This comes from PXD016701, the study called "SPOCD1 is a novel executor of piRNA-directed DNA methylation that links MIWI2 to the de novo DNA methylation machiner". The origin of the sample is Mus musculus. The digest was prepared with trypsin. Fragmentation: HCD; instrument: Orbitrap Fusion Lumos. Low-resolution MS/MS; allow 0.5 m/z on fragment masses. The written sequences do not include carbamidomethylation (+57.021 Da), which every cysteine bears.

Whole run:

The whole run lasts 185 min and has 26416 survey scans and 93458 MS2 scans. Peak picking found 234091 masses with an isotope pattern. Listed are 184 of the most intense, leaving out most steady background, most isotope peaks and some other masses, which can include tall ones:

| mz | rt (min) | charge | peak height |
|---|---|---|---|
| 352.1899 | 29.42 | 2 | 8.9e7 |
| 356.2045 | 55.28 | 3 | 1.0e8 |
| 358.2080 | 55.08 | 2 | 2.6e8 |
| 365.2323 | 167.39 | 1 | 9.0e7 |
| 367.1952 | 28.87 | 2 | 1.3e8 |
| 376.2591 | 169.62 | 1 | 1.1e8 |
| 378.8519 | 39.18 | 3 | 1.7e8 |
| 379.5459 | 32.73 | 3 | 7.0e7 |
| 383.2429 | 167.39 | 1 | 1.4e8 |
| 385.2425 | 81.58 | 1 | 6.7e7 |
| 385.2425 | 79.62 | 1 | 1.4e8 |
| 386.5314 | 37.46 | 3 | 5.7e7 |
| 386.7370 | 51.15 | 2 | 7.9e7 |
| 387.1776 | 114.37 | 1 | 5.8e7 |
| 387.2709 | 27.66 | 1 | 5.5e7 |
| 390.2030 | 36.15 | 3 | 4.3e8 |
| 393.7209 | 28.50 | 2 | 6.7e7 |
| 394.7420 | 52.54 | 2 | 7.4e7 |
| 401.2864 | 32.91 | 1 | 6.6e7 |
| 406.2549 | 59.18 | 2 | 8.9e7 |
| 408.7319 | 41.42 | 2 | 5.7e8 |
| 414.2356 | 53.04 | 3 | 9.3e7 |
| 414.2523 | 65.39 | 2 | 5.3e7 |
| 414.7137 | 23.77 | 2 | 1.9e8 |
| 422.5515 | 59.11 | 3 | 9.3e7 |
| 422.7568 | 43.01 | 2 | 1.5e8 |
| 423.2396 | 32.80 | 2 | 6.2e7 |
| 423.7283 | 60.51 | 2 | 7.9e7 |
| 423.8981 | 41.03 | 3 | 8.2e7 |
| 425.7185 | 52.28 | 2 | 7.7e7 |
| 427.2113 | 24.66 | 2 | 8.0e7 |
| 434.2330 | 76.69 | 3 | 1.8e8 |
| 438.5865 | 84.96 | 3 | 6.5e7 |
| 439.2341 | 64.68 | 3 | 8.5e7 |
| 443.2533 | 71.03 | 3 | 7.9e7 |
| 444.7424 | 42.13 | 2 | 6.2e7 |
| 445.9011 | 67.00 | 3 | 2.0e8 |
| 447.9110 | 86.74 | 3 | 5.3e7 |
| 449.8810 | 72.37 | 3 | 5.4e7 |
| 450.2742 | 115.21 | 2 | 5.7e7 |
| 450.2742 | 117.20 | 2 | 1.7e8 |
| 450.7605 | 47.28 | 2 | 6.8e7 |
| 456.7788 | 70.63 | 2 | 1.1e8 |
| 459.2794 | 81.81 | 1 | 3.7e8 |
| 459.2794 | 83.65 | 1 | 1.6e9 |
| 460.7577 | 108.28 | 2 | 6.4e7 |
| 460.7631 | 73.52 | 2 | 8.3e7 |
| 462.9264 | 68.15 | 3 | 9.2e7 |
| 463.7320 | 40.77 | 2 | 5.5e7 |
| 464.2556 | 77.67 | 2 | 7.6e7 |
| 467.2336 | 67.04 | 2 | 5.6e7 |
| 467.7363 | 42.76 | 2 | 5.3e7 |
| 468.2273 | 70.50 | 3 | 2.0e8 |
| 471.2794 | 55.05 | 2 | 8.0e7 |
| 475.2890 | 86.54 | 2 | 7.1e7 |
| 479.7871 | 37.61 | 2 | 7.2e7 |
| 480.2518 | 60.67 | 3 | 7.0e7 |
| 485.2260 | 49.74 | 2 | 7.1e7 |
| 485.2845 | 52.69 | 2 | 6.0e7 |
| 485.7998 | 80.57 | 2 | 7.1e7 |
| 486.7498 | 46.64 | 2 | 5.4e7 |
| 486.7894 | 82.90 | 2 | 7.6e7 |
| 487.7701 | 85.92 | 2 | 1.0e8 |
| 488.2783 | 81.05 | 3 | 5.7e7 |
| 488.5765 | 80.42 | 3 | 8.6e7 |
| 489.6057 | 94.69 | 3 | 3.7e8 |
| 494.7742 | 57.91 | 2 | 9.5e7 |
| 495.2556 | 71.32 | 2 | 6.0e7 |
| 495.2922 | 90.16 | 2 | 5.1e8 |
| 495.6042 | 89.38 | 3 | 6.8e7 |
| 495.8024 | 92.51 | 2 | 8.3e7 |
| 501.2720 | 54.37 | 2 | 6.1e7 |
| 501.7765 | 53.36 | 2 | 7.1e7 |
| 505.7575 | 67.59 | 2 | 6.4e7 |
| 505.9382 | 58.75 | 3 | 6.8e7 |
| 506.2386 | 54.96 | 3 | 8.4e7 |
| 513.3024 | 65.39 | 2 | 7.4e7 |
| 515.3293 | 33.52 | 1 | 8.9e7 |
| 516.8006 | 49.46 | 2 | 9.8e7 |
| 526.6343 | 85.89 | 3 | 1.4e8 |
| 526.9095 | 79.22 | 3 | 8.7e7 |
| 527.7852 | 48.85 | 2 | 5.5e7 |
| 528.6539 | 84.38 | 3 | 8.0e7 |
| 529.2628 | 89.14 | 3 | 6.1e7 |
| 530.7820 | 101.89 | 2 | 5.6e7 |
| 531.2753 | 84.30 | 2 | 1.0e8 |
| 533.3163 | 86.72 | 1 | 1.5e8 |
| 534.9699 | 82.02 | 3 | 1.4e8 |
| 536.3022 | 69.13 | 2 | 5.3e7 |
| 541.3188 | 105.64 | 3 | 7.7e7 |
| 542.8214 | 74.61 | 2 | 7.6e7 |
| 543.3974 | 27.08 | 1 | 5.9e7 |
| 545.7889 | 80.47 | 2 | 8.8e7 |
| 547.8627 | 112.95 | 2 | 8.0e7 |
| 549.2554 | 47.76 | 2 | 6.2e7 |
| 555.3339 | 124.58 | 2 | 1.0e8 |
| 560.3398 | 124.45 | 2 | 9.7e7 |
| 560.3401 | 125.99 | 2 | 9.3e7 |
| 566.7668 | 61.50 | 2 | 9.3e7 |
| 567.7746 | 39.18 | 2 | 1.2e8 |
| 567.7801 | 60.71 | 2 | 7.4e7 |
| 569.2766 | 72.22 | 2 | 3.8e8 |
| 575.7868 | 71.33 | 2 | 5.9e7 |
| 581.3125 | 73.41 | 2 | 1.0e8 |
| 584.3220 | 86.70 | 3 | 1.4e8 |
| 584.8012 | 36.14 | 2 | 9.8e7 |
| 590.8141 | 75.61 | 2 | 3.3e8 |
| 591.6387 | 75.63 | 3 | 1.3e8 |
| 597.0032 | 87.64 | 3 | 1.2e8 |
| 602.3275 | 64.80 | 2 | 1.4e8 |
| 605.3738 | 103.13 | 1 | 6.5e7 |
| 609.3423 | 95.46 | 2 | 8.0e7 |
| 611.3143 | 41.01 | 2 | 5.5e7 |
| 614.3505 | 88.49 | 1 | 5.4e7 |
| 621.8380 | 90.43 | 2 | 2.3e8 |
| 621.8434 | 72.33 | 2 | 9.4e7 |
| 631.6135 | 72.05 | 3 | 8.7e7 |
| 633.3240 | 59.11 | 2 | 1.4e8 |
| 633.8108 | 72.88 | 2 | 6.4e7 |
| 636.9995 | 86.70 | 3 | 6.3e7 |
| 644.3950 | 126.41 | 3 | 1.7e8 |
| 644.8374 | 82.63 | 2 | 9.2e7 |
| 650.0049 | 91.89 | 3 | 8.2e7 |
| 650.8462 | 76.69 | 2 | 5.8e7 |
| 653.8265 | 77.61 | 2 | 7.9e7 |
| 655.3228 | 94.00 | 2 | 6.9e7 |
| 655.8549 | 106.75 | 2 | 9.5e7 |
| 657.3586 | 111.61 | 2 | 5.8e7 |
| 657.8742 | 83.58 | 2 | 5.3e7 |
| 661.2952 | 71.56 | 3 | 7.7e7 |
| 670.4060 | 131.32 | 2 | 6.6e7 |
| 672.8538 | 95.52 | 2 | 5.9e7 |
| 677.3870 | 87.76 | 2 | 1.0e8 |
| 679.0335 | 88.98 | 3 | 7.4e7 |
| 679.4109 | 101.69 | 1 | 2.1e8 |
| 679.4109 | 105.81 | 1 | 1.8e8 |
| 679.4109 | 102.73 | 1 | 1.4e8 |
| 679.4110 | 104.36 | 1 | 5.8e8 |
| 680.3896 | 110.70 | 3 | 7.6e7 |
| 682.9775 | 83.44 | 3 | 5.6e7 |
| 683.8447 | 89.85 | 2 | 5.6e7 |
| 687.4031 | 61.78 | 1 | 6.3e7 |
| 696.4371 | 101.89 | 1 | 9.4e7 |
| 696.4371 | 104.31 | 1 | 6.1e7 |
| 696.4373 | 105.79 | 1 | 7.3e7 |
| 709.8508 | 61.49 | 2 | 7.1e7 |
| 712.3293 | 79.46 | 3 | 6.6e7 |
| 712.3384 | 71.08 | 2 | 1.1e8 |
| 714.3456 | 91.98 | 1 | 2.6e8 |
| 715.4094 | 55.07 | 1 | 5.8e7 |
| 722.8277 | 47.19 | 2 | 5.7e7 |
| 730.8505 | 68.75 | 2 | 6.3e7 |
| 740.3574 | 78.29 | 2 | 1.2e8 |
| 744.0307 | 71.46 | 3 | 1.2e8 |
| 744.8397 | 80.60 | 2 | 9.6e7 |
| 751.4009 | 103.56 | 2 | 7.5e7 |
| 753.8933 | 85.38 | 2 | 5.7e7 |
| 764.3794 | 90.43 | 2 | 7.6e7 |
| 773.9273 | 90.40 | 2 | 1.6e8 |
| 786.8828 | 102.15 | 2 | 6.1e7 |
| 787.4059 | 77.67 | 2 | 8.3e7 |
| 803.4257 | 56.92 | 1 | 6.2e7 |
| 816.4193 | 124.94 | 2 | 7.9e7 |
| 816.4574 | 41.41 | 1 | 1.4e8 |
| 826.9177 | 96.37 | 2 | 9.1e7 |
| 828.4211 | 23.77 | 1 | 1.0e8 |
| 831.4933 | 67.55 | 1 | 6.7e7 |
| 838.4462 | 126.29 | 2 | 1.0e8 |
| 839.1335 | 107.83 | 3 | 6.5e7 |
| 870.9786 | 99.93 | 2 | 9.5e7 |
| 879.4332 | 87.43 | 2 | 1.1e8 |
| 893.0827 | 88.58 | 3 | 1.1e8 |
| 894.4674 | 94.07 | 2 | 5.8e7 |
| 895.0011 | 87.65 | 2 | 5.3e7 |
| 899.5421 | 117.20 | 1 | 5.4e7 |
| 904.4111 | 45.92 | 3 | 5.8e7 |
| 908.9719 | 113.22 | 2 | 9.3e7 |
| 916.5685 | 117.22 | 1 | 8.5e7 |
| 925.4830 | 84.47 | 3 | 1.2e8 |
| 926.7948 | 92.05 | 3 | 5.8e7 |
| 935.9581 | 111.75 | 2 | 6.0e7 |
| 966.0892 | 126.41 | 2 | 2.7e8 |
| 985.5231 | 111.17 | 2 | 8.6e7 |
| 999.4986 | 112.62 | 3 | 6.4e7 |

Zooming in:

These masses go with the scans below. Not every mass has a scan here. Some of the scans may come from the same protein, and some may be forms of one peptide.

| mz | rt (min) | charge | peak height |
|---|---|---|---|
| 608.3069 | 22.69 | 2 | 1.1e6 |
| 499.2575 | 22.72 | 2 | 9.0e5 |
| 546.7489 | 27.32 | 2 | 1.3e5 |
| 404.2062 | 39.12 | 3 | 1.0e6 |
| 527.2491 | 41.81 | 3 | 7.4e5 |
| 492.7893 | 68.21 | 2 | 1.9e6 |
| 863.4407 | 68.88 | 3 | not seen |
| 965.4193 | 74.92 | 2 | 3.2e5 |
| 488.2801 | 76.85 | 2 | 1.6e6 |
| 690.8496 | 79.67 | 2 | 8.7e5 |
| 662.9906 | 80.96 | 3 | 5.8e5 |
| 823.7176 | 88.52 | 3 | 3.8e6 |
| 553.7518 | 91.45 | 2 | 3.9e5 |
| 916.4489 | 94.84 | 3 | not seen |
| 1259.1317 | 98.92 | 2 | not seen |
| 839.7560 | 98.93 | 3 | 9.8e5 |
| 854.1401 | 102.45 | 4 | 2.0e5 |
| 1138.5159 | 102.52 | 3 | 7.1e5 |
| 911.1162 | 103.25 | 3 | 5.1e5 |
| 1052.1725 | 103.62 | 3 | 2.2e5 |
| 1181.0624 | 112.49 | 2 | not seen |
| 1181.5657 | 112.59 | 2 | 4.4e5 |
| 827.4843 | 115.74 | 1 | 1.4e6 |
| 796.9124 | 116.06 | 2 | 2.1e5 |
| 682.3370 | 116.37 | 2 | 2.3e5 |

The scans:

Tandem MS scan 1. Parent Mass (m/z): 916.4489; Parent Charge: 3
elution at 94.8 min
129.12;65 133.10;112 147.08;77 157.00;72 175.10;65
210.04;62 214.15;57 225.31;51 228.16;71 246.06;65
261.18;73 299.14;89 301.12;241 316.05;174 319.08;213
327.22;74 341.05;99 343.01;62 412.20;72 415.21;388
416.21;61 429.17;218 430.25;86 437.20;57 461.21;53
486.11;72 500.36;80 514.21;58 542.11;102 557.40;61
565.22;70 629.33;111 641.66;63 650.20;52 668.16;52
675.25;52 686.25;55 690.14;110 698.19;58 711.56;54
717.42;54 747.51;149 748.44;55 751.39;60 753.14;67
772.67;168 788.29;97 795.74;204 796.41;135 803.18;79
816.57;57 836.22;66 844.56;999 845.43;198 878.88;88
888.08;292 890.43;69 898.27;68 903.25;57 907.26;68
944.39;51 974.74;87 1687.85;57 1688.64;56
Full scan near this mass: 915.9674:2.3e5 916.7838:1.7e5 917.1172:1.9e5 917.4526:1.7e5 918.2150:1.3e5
Proposed peptide: ASCLPAM(+15.99)LLSPPPGSHVIDACAAPGNK
Reliability: secure
Fragment ions:
129.12  y1-H2O
147.08  y1
261.18  y2
301.12  b3-H2O or y3-NH3
319.08  b3
415.21  y4
416.21  y4 iso1
486.11  y5
690.14  y14-H2O^2+ or y14-NH3^2+
717.42  y7
747.51  y15^2+
772.67  y23^3+
788.29  y8
795.74  y16^2+
844.56  y17^2+
878.88  y18-H2O^2+
888.08  y18^2+
903.25  y9
944.39  y19^2+
1687.85  y17

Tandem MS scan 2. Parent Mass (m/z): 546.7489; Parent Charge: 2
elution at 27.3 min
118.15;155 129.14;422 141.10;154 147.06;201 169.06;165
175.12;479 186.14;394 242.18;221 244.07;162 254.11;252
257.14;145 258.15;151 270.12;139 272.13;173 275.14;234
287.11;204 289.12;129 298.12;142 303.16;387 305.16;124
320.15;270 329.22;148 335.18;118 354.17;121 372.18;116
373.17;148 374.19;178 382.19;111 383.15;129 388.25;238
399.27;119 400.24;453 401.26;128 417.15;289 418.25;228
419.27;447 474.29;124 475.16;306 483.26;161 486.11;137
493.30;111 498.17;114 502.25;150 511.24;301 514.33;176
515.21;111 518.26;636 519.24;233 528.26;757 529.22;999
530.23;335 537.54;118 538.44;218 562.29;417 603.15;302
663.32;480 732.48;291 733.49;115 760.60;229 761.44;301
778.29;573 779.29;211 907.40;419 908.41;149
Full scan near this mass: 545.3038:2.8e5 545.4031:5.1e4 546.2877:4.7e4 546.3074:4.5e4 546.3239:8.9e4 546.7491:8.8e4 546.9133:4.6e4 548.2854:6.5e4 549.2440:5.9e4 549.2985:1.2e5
Proposed peptide: ANEDTSTAQR
Reliability: secure
Fragment ions:
169.06  b2-NH3
175.12  y1
186.14  b2
287.11  a3
298.12  b3-NH3
303.16  y2
374.19  y3
475.16  y4
511.24  y9^2+
562.29  y5
663.32  y6
778.29  y7
779.29  y7 iso1
907.40  y8
908.41  y8 iso1

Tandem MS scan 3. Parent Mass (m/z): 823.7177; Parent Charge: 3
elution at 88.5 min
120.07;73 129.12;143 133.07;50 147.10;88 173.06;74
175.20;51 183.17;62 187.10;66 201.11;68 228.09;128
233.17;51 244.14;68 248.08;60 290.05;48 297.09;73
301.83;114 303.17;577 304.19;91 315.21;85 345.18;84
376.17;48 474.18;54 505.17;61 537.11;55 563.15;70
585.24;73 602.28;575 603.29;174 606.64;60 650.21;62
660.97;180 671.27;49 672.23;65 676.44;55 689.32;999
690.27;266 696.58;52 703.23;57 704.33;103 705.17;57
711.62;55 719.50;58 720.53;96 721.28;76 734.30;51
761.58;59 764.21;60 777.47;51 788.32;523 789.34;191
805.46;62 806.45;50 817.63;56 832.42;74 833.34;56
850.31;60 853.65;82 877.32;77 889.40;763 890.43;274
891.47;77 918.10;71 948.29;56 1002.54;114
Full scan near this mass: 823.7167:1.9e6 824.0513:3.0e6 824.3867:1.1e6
Proposed peptide: AGVSCCELAEKDFLTVSPSDQR
Reliability: secure
Fragment ions:
120.07  F immonium
129.12  b2
175.20  y1
228.09  b3
301.83  y5^2+
303.17  y2
315.21  b4
345.18  y6^2+
505.17  y4
585.24  y5-NH3
602.28  y5
660.97  b12^2+
671.27  y6-H2O
689.32  y6
690.27  y6 iso1
734.30  b13^2+
761.58  y13^2+
764.21  b7
788.32  y7
789.34  y7 iso1
853.65  y15^2+
877.32  b8
889.40  y8
890.43  y8 iso1
918.10  y16^2+
948.29  b9
1002.54  y9

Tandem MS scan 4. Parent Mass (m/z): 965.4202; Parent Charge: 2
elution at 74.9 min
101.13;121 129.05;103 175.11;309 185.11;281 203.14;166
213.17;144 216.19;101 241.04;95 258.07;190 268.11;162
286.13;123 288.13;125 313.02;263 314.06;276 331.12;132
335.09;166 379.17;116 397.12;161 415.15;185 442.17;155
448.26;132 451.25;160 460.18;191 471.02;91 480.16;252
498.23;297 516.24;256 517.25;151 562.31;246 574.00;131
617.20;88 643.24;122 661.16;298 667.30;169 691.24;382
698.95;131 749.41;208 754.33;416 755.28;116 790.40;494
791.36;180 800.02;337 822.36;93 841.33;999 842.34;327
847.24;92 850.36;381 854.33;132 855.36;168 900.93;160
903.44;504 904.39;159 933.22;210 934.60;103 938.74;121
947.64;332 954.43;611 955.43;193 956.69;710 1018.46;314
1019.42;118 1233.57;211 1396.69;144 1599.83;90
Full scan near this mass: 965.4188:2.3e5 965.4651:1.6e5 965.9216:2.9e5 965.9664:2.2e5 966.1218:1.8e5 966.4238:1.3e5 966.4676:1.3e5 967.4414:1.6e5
Proposed peptide: DSQENSDAELSSSEYIR
Reliability: secure
Fragment ions:
175.11  y1
185.11  b2-H2O
203.14  b2
288.13  y2
313.02  b3-H2O
314.06  b3-NH3
331.12  b3
442.17  b4-H2O
451.25  y3
460.18  b4
562.31  y4-H2O
643.24  b6-H2O
661.16  b6
667.30  y5
754.33  y6
755.28  y6 iso1
841.33  y7
842.34  y7 iso1
847.24  b8
855.36  y15-H2O^2+
954.43  y8
955.43  y8 iso1
956.69  precursor-H2O^2+

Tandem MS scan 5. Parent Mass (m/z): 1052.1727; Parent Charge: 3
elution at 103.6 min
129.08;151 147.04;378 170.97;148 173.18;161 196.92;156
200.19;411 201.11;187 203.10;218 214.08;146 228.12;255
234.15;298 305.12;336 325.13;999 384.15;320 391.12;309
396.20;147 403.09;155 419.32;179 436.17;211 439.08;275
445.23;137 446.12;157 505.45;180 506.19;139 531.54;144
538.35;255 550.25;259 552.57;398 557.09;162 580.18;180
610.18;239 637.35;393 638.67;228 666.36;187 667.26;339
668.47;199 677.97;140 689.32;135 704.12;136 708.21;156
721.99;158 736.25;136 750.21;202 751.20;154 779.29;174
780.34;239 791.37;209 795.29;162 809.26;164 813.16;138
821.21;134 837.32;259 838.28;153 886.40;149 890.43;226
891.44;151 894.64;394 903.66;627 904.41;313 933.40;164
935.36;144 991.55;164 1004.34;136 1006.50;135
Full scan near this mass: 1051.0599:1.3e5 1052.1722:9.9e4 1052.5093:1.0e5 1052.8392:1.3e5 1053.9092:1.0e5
Proposed peptide: NLPVQPSAQTVTLPTGYSSESCSLSNMASK
Reliability: probable
Fragment ions:
129.08  y1-H2O
147.04  y1
200.19  a2
228.12  b2
234.15  y2
305.12  y3
325.13  b3
396.20  a4
419.32  y8^2+
436.17  y4
550.25  y5
637.35  y6
750.21  y7
837.32  y8
838.28  y8 iso1
903.66  y17^2+

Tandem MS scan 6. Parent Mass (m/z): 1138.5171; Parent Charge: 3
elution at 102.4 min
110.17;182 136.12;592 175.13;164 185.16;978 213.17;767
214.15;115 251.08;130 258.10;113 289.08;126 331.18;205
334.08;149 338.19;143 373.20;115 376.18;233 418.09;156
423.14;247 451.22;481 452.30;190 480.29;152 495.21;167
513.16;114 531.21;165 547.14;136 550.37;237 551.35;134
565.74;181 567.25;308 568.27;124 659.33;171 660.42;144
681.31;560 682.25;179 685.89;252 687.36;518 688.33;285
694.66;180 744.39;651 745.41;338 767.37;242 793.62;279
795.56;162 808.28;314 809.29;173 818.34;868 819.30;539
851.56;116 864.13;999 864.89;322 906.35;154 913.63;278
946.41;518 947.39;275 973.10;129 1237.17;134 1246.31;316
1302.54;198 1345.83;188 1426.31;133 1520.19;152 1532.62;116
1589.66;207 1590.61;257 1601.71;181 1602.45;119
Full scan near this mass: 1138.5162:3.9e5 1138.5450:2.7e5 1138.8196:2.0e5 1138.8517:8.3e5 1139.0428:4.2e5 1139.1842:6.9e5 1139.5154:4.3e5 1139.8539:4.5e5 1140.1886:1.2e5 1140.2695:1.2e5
Proposed peptide: LVYSTCSLCQEENEDVVQEALQHNSGTFR
Reliability: secure
Fragment ions:
110.17  H immonium
136.12  Y immonium
175.13  y1
185.16  a2
213.17  b2
376.18  b3
423.14  y3
480.29  y4
565.74  y10^2+
567.25  y5
568.27  y5 iso1
681.31  y6
682.25  y6 iso1
793.62  y14^2+
818.34  y7
819.30  y7 iso1
946.41  y8
947.39  y8 iso1
1302.54  y22^2+
1345.83  y23^2+

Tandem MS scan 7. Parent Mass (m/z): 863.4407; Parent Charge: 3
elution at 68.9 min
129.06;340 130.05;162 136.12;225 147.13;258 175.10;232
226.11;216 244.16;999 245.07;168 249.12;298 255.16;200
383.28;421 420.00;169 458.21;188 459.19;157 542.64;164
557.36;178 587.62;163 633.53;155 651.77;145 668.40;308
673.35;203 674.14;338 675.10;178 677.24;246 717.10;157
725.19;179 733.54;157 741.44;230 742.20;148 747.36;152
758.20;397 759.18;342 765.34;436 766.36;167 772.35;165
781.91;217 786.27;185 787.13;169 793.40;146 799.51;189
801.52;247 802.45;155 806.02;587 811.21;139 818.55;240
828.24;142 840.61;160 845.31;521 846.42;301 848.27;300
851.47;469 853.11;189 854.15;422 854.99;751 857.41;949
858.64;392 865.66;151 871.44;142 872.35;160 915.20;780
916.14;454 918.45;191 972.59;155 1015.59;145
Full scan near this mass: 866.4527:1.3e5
Proposed peptide: GVSRNEDLLQESSRPGQAYQVPR as its M+2 isotope
Reliability: secure
Fragment ions:
129.06  a2
136.12  Y immonium
175.10  y1
226.11  b3-H2O
244.16  b3
255.16  y2-NH3
673.35  y12^2+
758.20  b7
781.91  y20^3+
786.27  b14^2+
871.44  b8
915.20  y16^2+
918.45  y8
972.59  y17^2+
1015.59  y9

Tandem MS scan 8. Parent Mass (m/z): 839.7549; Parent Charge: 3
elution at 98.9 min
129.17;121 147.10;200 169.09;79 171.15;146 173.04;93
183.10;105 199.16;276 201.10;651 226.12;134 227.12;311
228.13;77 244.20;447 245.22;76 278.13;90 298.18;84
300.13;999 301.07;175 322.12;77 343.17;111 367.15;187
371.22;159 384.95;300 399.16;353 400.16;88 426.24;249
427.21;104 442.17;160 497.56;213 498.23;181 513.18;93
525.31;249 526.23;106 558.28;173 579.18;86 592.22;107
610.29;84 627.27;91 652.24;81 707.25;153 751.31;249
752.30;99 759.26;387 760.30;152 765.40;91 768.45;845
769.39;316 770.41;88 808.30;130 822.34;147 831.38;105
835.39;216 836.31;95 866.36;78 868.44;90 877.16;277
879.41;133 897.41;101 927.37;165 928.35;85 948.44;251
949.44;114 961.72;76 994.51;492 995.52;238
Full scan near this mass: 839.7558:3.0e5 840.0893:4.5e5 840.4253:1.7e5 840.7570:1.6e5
Proposed peptide: AEVVPTPAPQTDAMDPEPLSQVPK
Reliability: probable
Fragment ions:
147.10  y1
173.04  a2
183.10  b2-H2O
201.10  b2
226.12  y2-H2O
227.12  y2-NH3
244.20  y2
300.13  b3
343.17  y3
371.22  a4
384.95  y7^2+
399.16  b4
400.16  b4 iso1
558.28  y5
765.40  b8
768.45  y7
769.39  y7 iso1
866.36  b17-H2O^2+
877.16  y16^2+
897.41  y8
994.51  y9
995.52  y9 iso1

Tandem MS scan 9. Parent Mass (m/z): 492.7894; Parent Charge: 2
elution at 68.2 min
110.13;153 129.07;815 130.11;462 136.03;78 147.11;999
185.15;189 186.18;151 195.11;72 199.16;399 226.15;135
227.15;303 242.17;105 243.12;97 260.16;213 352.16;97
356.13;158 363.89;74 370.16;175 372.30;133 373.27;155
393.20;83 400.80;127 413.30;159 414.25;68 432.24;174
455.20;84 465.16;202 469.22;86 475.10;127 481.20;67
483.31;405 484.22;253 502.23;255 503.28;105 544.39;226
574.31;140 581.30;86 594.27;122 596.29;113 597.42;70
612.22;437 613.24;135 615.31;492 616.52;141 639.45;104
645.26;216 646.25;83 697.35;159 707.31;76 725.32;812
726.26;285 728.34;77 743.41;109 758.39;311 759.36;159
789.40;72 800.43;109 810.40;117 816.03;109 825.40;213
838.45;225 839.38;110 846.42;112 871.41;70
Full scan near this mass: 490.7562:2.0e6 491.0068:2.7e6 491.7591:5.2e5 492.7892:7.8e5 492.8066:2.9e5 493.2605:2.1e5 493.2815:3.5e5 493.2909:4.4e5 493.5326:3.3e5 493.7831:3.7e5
Proposed peptide: KPEEQLLK
Reliability: probable
Fragment ions:
129.07  y1-H2O
147.11  y1
226.15  b2
242.17  y2-H2O
260.16  y2
373.27  y3
594.27  b5-H2O
612.22  b5
613.24  b5 iso1
697.35  a6
707.31  b6-H2O
725.32  b6
726.26  b6 iso1
759.36  y6
810.40  a7
838.45  b7

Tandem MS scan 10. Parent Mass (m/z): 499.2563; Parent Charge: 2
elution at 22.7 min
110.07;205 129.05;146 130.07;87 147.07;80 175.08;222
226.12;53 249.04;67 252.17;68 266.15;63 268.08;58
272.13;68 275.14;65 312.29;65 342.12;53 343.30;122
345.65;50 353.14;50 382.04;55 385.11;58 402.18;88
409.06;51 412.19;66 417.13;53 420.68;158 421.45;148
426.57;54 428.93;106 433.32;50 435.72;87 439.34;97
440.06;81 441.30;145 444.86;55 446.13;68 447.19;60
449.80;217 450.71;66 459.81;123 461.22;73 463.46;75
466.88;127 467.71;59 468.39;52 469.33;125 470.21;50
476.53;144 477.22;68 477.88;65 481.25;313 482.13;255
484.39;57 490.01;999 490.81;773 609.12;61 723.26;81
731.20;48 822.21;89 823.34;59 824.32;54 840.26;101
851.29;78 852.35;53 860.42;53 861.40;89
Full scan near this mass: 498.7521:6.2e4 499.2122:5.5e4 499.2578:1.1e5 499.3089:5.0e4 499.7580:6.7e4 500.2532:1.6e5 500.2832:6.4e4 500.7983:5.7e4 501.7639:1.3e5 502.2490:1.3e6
Proposed peptide: HNEEVNKK
Reliability: probable
Fragment ions:
129.05  y1-H2O
147.07  y1
252.17  b2
275.14  y2
353.14  a3
490.01  precursor-H2O^2+
609.12  b5
723.26  b6
851.29  b7
852.35  b7 iso1
860.42  y7

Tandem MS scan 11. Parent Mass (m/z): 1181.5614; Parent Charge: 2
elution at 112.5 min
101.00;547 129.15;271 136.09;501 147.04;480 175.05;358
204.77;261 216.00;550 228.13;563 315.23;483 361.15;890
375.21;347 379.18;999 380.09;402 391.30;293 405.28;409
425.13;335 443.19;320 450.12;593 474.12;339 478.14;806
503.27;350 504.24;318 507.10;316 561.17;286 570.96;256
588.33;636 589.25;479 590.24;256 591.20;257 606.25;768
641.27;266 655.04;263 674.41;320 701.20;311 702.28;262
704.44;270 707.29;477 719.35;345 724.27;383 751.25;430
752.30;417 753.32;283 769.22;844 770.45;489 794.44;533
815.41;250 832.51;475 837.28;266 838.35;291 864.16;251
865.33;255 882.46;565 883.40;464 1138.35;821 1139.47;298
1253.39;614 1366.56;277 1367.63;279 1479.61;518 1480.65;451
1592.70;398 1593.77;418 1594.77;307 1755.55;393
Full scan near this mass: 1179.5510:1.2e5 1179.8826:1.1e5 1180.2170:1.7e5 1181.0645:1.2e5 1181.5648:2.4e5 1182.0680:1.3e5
Proposed peptide: YSQVQYILLDPSCSGSGMLSR as its M+1 isotope
Reliability: secure
Fragment ions:
175.05  y1
361.15  b3-H2O
375.21  y3
379.18  b3
478.14  b4
561.17  y11-H2O^2+ or y11-NH3^2+
588.33  b5-H2O
606.25  b5
707.29  y7
751.25  b6-H2O
769.22  b6
794.44  y8
864.16  b7-H2O
865.33  b7-NH3
882.46  b7
1138.35  y11
1139.47  y11 iso1
1253.39  y12
1366.56  y13
1367.63  y13 iso1
1479.61  y14
1480.65  y14 iso1
1592.70  y15
1593.77  y15 iso1
1755.55  y16

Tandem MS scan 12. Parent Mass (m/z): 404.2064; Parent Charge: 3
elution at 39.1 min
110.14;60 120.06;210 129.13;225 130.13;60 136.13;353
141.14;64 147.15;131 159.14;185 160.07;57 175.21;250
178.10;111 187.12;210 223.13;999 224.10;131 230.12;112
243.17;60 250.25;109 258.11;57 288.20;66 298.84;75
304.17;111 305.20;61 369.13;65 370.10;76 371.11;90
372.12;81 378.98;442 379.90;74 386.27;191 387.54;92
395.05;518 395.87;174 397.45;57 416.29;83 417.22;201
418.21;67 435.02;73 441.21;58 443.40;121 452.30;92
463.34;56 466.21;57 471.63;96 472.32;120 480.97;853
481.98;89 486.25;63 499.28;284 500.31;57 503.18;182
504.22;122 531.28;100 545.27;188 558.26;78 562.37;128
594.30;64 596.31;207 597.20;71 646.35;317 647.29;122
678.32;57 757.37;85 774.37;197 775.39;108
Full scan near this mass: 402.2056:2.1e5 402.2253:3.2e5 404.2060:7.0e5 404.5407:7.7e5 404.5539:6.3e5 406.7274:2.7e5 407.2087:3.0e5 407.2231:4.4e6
Proposed peptide: SYGEQTKIER
Reliability: secure
Fragment ions:
136.13  Y immonium
175.21  y1
223.13  a2
304.17  y2
417.22  y3
418.21  y3 iso1
443.40  y7-H2O^2+
452.30  y7^2+
480.97  y8^2+
545.27  y4
562.37  y9^2+
646.35  y5
647.29  y5 iso1
757.37  y6-NH3
774.37  y6
775.39  y6 iso1

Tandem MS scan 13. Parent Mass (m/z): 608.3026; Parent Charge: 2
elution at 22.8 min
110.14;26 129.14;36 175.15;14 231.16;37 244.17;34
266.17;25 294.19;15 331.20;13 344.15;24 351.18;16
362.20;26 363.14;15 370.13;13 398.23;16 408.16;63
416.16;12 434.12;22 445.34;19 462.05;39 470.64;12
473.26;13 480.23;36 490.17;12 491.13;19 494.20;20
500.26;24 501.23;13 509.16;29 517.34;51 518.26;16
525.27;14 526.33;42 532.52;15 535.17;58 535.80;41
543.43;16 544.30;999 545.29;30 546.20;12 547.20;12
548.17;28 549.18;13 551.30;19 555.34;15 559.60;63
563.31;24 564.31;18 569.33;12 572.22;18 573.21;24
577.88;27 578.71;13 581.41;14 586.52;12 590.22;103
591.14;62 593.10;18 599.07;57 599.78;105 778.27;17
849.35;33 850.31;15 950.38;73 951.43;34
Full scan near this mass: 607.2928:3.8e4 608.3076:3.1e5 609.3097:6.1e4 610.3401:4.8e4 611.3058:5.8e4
Proposed peptide: KHTASGSSESPK
Reliability: secure
Fragment ions:
110.14  H immonium
129.14  y1-H2O
244.17  y2
266.17  b2
544.30  y11^2+
849.35  y9
850.31  y9 iso1
950.38  y10
951.43  y10 iso1

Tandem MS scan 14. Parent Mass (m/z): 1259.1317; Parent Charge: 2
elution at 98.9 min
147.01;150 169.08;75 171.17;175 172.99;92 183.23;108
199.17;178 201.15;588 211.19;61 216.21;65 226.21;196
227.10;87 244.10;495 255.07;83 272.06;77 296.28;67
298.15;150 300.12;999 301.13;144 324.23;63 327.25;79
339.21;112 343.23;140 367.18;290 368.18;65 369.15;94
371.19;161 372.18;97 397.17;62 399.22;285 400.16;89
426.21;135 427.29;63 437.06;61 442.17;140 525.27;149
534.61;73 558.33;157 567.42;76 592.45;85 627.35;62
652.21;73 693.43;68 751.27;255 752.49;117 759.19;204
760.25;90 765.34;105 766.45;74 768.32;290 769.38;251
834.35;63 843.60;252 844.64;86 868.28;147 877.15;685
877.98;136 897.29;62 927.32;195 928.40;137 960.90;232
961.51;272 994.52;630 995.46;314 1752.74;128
The same neutral mass as scan 8, in a different charge state and at about the same time. Recurring here: that scan's y1, y2, y3, y5, y7, y8, y9 and y16^2+.
Proposed peptide: AEVVPTPAPQTDAMDPEPLSQVPK
Reliability: secure
Fragment ions:
147.01  y1
172.99  a2
201.15  b2
226.21  y2-H2O
244.10  y2
272.06  a3
300.12  b3
343.23  y3
371.19  a4
399.22  b4
400.16  b4 iso1
558.33  y5
765.34  b8
768.32  y7
834.35  a9
877.15  y16^2+
897.29  y8
960.90  y18^2+
994.52  y9
995.46  y9 iso1
1752.74  y16

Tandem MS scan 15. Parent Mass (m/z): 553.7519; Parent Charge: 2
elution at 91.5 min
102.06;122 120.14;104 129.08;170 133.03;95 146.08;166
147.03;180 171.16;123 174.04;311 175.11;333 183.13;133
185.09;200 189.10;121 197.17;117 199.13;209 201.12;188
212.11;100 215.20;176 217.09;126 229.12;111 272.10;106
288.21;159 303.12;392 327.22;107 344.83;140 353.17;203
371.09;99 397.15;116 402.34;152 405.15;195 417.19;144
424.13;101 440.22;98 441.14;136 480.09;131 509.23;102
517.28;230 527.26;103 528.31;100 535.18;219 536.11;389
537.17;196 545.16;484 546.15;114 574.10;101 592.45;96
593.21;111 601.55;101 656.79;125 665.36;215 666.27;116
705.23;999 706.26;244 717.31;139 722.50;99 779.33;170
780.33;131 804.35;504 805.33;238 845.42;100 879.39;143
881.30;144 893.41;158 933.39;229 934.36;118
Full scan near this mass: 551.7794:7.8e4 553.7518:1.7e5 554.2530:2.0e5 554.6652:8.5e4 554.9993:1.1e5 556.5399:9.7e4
Proposed peptide: (+42.01)-MEVCQELR
Reliability: secure
Fragment ions:
146.08  a1
174.04  b1
175.11  y1
288.21  y2
303.12  b2
353.17  y5^2+
417.19  y3
527.26  y4-H2O
705.23  y5
706.26  y5 iso1
804.35  y6
805.33  y6 iso1
933.39  y7
934.36  y7 iso1

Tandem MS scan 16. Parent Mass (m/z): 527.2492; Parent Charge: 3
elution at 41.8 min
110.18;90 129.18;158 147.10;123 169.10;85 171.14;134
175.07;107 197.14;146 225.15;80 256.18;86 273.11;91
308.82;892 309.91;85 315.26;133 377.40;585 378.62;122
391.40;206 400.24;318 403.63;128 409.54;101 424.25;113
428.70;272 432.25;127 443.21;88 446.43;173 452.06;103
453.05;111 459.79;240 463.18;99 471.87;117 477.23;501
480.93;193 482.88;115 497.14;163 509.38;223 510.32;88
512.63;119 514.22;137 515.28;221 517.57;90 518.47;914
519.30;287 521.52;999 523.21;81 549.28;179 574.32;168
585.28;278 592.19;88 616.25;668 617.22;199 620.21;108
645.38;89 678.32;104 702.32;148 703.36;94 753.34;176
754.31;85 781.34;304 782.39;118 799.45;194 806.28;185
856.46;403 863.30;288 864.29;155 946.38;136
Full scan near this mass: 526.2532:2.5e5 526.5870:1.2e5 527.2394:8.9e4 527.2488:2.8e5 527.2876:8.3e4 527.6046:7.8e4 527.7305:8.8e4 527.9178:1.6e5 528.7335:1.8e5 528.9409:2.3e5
Proposed peptide: (-17.03)-QLEEHGEGTPSKER
Reliability: secure
Fragment ions:
110.18  H immonium
175.07  y1
197.14  a2
225.15  b2
308.82  y5^2+
403.63  b7^2+
432.25  y3 or b8^2+
480.93  y9^2+
482.88  b9^2+
521.52  precursor-H2O^3+
549.28  y10^2+
616.25  y5
617.22  y5 iso1
620.21  b5
678.32  y12^2+
806.28  b7
863.30  b8
864.29  b8 iso1

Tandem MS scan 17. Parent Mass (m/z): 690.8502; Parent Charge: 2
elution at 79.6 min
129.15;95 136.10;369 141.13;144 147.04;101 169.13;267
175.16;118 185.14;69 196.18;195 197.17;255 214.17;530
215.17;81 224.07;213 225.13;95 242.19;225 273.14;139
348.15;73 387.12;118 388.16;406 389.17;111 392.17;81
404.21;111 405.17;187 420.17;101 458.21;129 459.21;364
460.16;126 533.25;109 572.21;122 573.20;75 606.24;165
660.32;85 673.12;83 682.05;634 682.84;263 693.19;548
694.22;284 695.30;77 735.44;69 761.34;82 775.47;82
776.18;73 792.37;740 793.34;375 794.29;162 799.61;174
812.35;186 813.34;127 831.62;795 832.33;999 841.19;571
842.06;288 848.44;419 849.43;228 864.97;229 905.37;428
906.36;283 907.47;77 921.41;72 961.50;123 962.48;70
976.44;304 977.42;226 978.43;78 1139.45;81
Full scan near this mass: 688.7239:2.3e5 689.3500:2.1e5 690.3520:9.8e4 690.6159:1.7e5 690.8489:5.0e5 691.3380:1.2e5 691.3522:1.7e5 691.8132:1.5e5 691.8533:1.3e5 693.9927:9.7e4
Proposed peptide: QLYALVCETQR
Reliability: secure
Fragment ions:
136.10  Y immonium
175.16  y1
214.17  a2
224.07  b2-H2O
242.19  b2
387.12  b3-H2O or y3-NH3
388.16  b3-NH3
389.17  b3-NH3 iso1
404.21  y3
405.17  b3
458.21  b4-H2O
459.21  b4-NH3
460.16  b4-NH3 iso1
533.25  y4
572.21  b5-NH3
660.32  a6
682.05  precursor-H2O^2+
693.19  y5
694.22  y5 iso1
792.37  y6
793.34  y6 iso1
848.44  b7
849.43  b7 iso1
905.37  y7
906.36  y7 iso1
976.44  y8
1139.45  y9

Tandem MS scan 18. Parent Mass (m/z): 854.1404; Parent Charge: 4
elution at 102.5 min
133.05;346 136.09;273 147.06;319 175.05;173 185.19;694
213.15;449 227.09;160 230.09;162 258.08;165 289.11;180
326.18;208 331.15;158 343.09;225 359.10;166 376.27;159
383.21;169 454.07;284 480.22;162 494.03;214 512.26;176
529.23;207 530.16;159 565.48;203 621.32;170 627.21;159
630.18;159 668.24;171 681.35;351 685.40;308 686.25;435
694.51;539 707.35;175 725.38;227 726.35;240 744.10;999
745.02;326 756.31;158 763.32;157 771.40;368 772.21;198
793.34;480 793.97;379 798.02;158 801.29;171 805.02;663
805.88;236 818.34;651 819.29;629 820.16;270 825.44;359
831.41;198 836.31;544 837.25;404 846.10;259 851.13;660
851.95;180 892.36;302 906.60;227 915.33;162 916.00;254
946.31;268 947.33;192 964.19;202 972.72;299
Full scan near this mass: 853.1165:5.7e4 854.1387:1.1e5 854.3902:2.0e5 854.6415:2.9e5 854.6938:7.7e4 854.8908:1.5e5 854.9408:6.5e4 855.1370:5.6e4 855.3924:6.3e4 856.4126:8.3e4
The same neutral mass as scan 6, at another charge and at about the same time. Recurring here: scan 6's b2, b3, y1, y4, y6, y7 and y8.
Proposed peptide: LVYSTCSLCQEENEDVVQEALQHNSGTFR
Reliability: secure
Fragment ions:
136.09  Y immonium
175.05  y1
185.19  a2
213.15  b2
376.27  b3
480.22  y4
681.35  y6
694.51  y12^2+
744.10  y13^2+
793.34  y14^2+ or b7-H2O
801.29  y7-NH3
818.34  y7
851.13  y15^2+
915.33  y16^2+ or b15^2+
946.31  y8
947.33  y8 iso1
972.72  y17^2+

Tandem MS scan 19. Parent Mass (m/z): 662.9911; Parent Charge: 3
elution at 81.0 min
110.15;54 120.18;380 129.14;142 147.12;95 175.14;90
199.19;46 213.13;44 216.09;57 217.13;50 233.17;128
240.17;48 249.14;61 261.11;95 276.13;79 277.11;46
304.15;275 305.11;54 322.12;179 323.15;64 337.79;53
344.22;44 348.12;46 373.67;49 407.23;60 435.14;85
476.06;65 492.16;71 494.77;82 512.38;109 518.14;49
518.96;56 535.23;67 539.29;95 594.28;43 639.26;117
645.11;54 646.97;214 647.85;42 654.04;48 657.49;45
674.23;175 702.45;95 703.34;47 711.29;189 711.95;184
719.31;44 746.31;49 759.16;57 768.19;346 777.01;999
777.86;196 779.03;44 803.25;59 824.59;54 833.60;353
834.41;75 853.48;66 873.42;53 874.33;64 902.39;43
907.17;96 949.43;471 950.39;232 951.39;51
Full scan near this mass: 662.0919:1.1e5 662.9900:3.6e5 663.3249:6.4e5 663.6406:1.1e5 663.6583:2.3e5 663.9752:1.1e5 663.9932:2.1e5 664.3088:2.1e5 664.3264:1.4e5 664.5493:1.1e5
Proposed peptide: SSFIMESQKPNVFSETR
Reliability: secure
Fragment ions:
120.18  F immonium
147.12  a2
175.14  y1
276.13  y2
304.15  b3-H2O
322.12  b3
407.23  a4
435.14  b4
492.16  y4
539.29  y9^2+
639.26  y5
646.97  y11^2+
702.45  y12-H2O^2+
711.29  y12^2+
777.01  y13^2+
833.60  y14^2+
907.17  y15^2+ or b16^2+
949.43  y8

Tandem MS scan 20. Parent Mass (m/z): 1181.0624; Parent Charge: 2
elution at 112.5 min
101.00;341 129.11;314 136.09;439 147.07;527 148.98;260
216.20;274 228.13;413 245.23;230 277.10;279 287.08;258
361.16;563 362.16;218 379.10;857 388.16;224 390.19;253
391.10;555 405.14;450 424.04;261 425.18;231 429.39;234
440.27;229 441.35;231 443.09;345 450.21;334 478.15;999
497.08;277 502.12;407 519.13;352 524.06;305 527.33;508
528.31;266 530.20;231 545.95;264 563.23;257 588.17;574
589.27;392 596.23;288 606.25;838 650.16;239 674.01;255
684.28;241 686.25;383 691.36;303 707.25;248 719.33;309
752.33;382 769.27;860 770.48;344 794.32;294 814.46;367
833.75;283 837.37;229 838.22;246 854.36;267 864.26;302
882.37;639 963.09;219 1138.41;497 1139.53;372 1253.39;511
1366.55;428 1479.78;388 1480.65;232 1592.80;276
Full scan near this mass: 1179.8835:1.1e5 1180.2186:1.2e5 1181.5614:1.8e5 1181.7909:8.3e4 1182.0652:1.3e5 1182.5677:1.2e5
Proposed peptide: YSQVQYILLDPSCSGSGMLSR
Reliability: secure
Fragment ions:
361.16  b3-H2O
379.10  b3
450.21  a4
478.15  b4
563.23  y5
588.17  b5-H2O
606.25  b5
650.16  y6
684.28  y13^2+
707.25  y7
752.33  b6-NH3
769.27  b6
794.32  y8
854.36  a7
882.37  b7
1138.41  y11
1139.53  y11 iso1
1253.39  y12
1366.55  y13
1479.78  y14
1480.65  y14 iso1
1592.80  y15

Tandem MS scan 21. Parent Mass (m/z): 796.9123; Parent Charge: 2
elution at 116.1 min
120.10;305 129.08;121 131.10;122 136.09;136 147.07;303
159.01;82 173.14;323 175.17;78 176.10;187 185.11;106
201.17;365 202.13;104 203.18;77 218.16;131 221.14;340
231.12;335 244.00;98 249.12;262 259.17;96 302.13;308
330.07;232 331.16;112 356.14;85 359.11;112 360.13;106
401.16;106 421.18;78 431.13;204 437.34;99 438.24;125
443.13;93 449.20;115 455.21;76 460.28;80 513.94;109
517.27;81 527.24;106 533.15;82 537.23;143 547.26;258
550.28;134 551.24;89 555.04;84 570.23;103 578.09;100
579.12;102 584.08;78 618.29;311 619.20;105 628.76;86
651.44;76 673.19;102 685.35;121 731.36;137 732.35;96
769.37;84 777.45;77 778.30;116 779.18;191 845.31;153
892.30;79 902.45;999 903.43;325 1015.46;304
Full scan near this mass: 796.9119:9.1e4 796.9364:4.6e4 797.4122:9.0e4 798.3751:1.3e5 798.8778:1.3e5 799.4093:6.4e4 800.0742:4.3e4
Proposed peptide: FTAEELGNIASELAK
Reliability: secure
Fragment ions:
129.08  y1-H2O
147.07  y1
218.16  y2
221.14  a2
231.12  b2-H2O
249.12  b2
302.13  b3-H2O
331.16  y3
421.18  a4
431.13  b4-H2O
449.20  b4
460.28  y4
547.26  y5
550.28  a5
578.09  b5
618.29  y6
619.20  y6 iso1
731.36  y7
845.31  b8-NH3 or y8
902.45  y9
903.43  y9 iso1
1015.46  y10

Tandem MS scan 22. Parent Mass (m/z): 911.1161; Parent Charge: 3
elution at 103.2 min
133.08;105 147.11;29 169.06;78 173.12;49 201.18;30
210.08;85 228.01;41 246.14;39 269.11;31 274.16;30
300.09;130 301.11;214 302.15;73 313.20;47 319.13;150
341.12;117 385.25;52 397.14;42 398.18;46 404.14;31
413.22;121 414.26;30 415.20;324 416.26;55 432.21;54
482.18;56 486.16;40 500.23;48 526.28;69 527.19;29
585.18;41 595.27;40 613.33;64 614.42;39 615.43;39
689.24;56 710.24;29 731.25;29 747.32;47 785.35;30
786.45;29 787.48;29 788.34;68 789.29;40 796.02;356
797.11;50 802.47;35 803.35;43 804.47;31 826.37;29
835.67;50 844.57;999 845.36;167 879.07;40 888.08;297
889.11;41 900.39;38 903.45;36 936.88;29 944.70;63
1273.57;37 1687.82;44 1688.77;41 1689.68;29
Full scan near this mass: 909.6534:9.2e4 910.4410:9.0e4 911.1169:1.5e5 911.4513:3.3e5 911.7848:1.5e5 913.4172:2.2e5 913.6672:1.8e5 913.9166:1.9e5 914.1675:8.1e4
Compared with scan 1, the neutral mass is about 16.00 Da lighter. Recurring here: that scan's y8, y9, y15^2+, y16^2+, y17, y17^2+, y18^2+ and y19^2+.
Proposed peptide: ASCLPAMLLSPPPGSHVIDACAAPGNK
Reliability: secure
Fragment ions:
147.11  y1
300.09  y3-H2O
301.11  b3-H2O or y3-NH3
319.13  b3
397.14  y4-H2O
398.18  y4-NH3
415.20  y4
416.26  y4 iso1
432.21  b4
486.16  y5
731.25  b7
747.32  y15^2+
788.34  y8
789.29  y8 iso1
796.02  y16^2+
826.37  b8-H2O
844.57  y17^2+
879.07  y18-H2O^2+
888.08  y18^2+
903.45  y9
944.70  y19^2+
1687.82  y17
1688.77  y17 iso1

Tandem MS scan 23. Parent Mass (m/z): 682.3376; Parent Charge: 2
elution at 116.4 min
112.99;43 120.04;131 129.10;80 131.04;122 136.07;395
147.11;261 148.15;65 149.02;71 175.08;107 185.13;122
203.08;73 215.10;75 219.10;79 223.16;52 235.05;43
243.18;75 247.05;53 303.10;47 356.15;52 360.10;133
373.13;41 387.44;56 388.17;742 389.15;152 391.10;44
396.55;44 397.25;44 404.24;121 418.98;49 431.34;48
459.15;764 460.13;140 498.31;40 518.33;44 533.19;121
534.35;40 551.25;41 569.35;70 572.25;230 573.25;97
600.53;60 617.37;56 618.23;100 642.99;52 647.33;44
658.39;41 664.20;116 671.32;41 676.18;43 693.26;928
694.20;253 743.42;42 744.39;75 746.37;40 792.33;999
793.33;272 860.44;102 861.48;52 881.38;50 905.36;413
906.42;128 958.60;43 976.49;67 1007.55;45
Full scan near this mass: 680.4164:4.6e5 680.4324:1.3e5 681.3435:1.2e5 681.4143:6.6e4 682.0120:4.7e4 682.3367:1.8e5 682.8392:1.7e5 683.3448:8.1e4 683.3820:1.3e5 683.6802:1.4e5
Relative to scan 17, the neutral mass is about 17.03 Da lighter. Shared peaks include scan 17's y1, y3, y4, y5, y6, y7 and y8. Shifted by that mass: scan 17's b3 to 388.17.
Proposed peptide: (-17.03)-QLYALVCETQR
Reliability: secure
Fragment ions:
136.07  Y immonium
175.08  y1
303.10  y2
360.10  a3
388.17  b3
389.15  b3 iso1
404.24  y3
459.15  b4
460.13  b4 iso1
533.19  y4
534.35  y4 iso1
572.25  b5
573.25  b5 iso1
671.32  b6
676.18  y5-NH3
693.26  y5
694.20  y5 iso1
792.33  y6
793.33  y6 iso1
905.36  y7
906.42  y7 iso1
976.49  y8

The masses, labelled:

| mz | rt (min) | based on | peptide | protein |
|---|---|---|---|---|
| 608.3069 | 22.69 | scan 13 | KHTASGSSESPK | Champ1 |
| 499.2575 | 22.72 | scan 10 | HNEEVNKK | Champ1 |
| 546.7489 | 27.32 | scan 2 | ANEDTSTAQR | Iqgap3 |
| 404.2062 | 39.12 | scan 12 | SYGEQTKIER | Igfbp5 |
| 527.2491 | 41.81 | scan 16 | (-17.03)-QLEEHGEGTPSKER | Nsun5 |
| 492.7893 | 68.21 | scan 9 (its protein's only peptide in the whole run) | KPEEQLLK | Dlg2 (rests on one peptide) |
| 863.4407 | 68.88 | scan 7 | GVSRNEDLLQESSRPGQAYQVPR as its M+2 isotope | Nsun5 |
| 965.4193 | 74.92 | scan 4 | DSQENSDAELSSSEYIR | Champ1 |
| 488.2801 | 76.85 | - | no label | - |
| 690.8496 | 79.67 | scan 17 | QLYALVCETQR | Nsun5 |
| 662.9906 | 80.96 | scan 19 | SSFIMESQKPNVFSETR | Champ1 |
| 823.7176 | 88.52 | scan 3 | AGVSCCELAEKDFLTVSPSDQR | Nsun5 |
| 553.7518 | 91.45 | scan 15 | (+42.01)-MEVCQELR | Champ1 |
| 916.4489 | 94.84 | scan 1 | ASCLPAM(+15.99)LLSPPPGSHVIDACAAPGNK | Nsun5 |
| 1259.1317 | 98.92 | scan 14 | AEVVPTPAPQTDAMDPEPLSQVPK | Nsun5 |
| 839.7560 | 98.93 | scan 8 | AEVVPTPAPQTDAMDPEPLSQVPK | Nsun5 |
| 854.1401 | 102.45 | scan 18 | LVYSTCSLCQEENEDVVQEALQHNSGTFR | Nsun5 |
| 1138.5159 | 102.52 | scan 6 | LVYSTCSLCQEENEDVVQEALQHNSGTFR | Nsun5 |
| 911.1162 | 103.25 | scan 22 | ASCLPAMLLSPPPGSHVIDACAAPGNK | Nsun5 |
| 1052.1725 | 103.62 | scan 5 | NLPVQPSAQTVTLPTGYSSESCSLSNMASK | Adad1 |
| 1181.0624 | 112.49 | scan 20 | YSQVQYILLDPSCSGSGMLSR | Nsun5 |
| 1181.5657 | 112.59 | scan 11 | YSQVQYILLDPSCSGSGMLSR as its M+1 isotope | Nsun5 |
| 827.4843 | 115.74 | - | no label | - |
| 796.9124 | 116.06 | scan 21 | FTAEELGNIASELAK | Iqgap3 |
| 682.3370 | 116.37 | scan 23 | (-17.03)-QLYALVCETQR | Nsun5 |

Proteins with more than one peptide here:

- Scans 1, 3, 6, 7, 8, 11, 14, 16, 17, 18, 20, 22 and 23: 8 peptides of 28S rRNA (cytosine-C(5))-methyltransferase (Nsun5, Q8K4F6). These scans cover residues 35-45, 114-136, 214-240, 274-330, 354-382 and 425-448 of its 465 residues.
- Scans 2 and 21: 2 peptides of IQ motif containing GTPase activating protein 3 (Iqgap3, F8VQ29). These scans cover residues 167-181 and 600-609 of its 1632 residues.
- Scans 4, 10, 13, 15 and 19: 5 peptides of Chromosome alignment-maintaining phosphoprotein 1 (Champ1, Q8K327). These scans cover residues 1-8, 471-499, 612-628 and 781-788 of its 802 residues.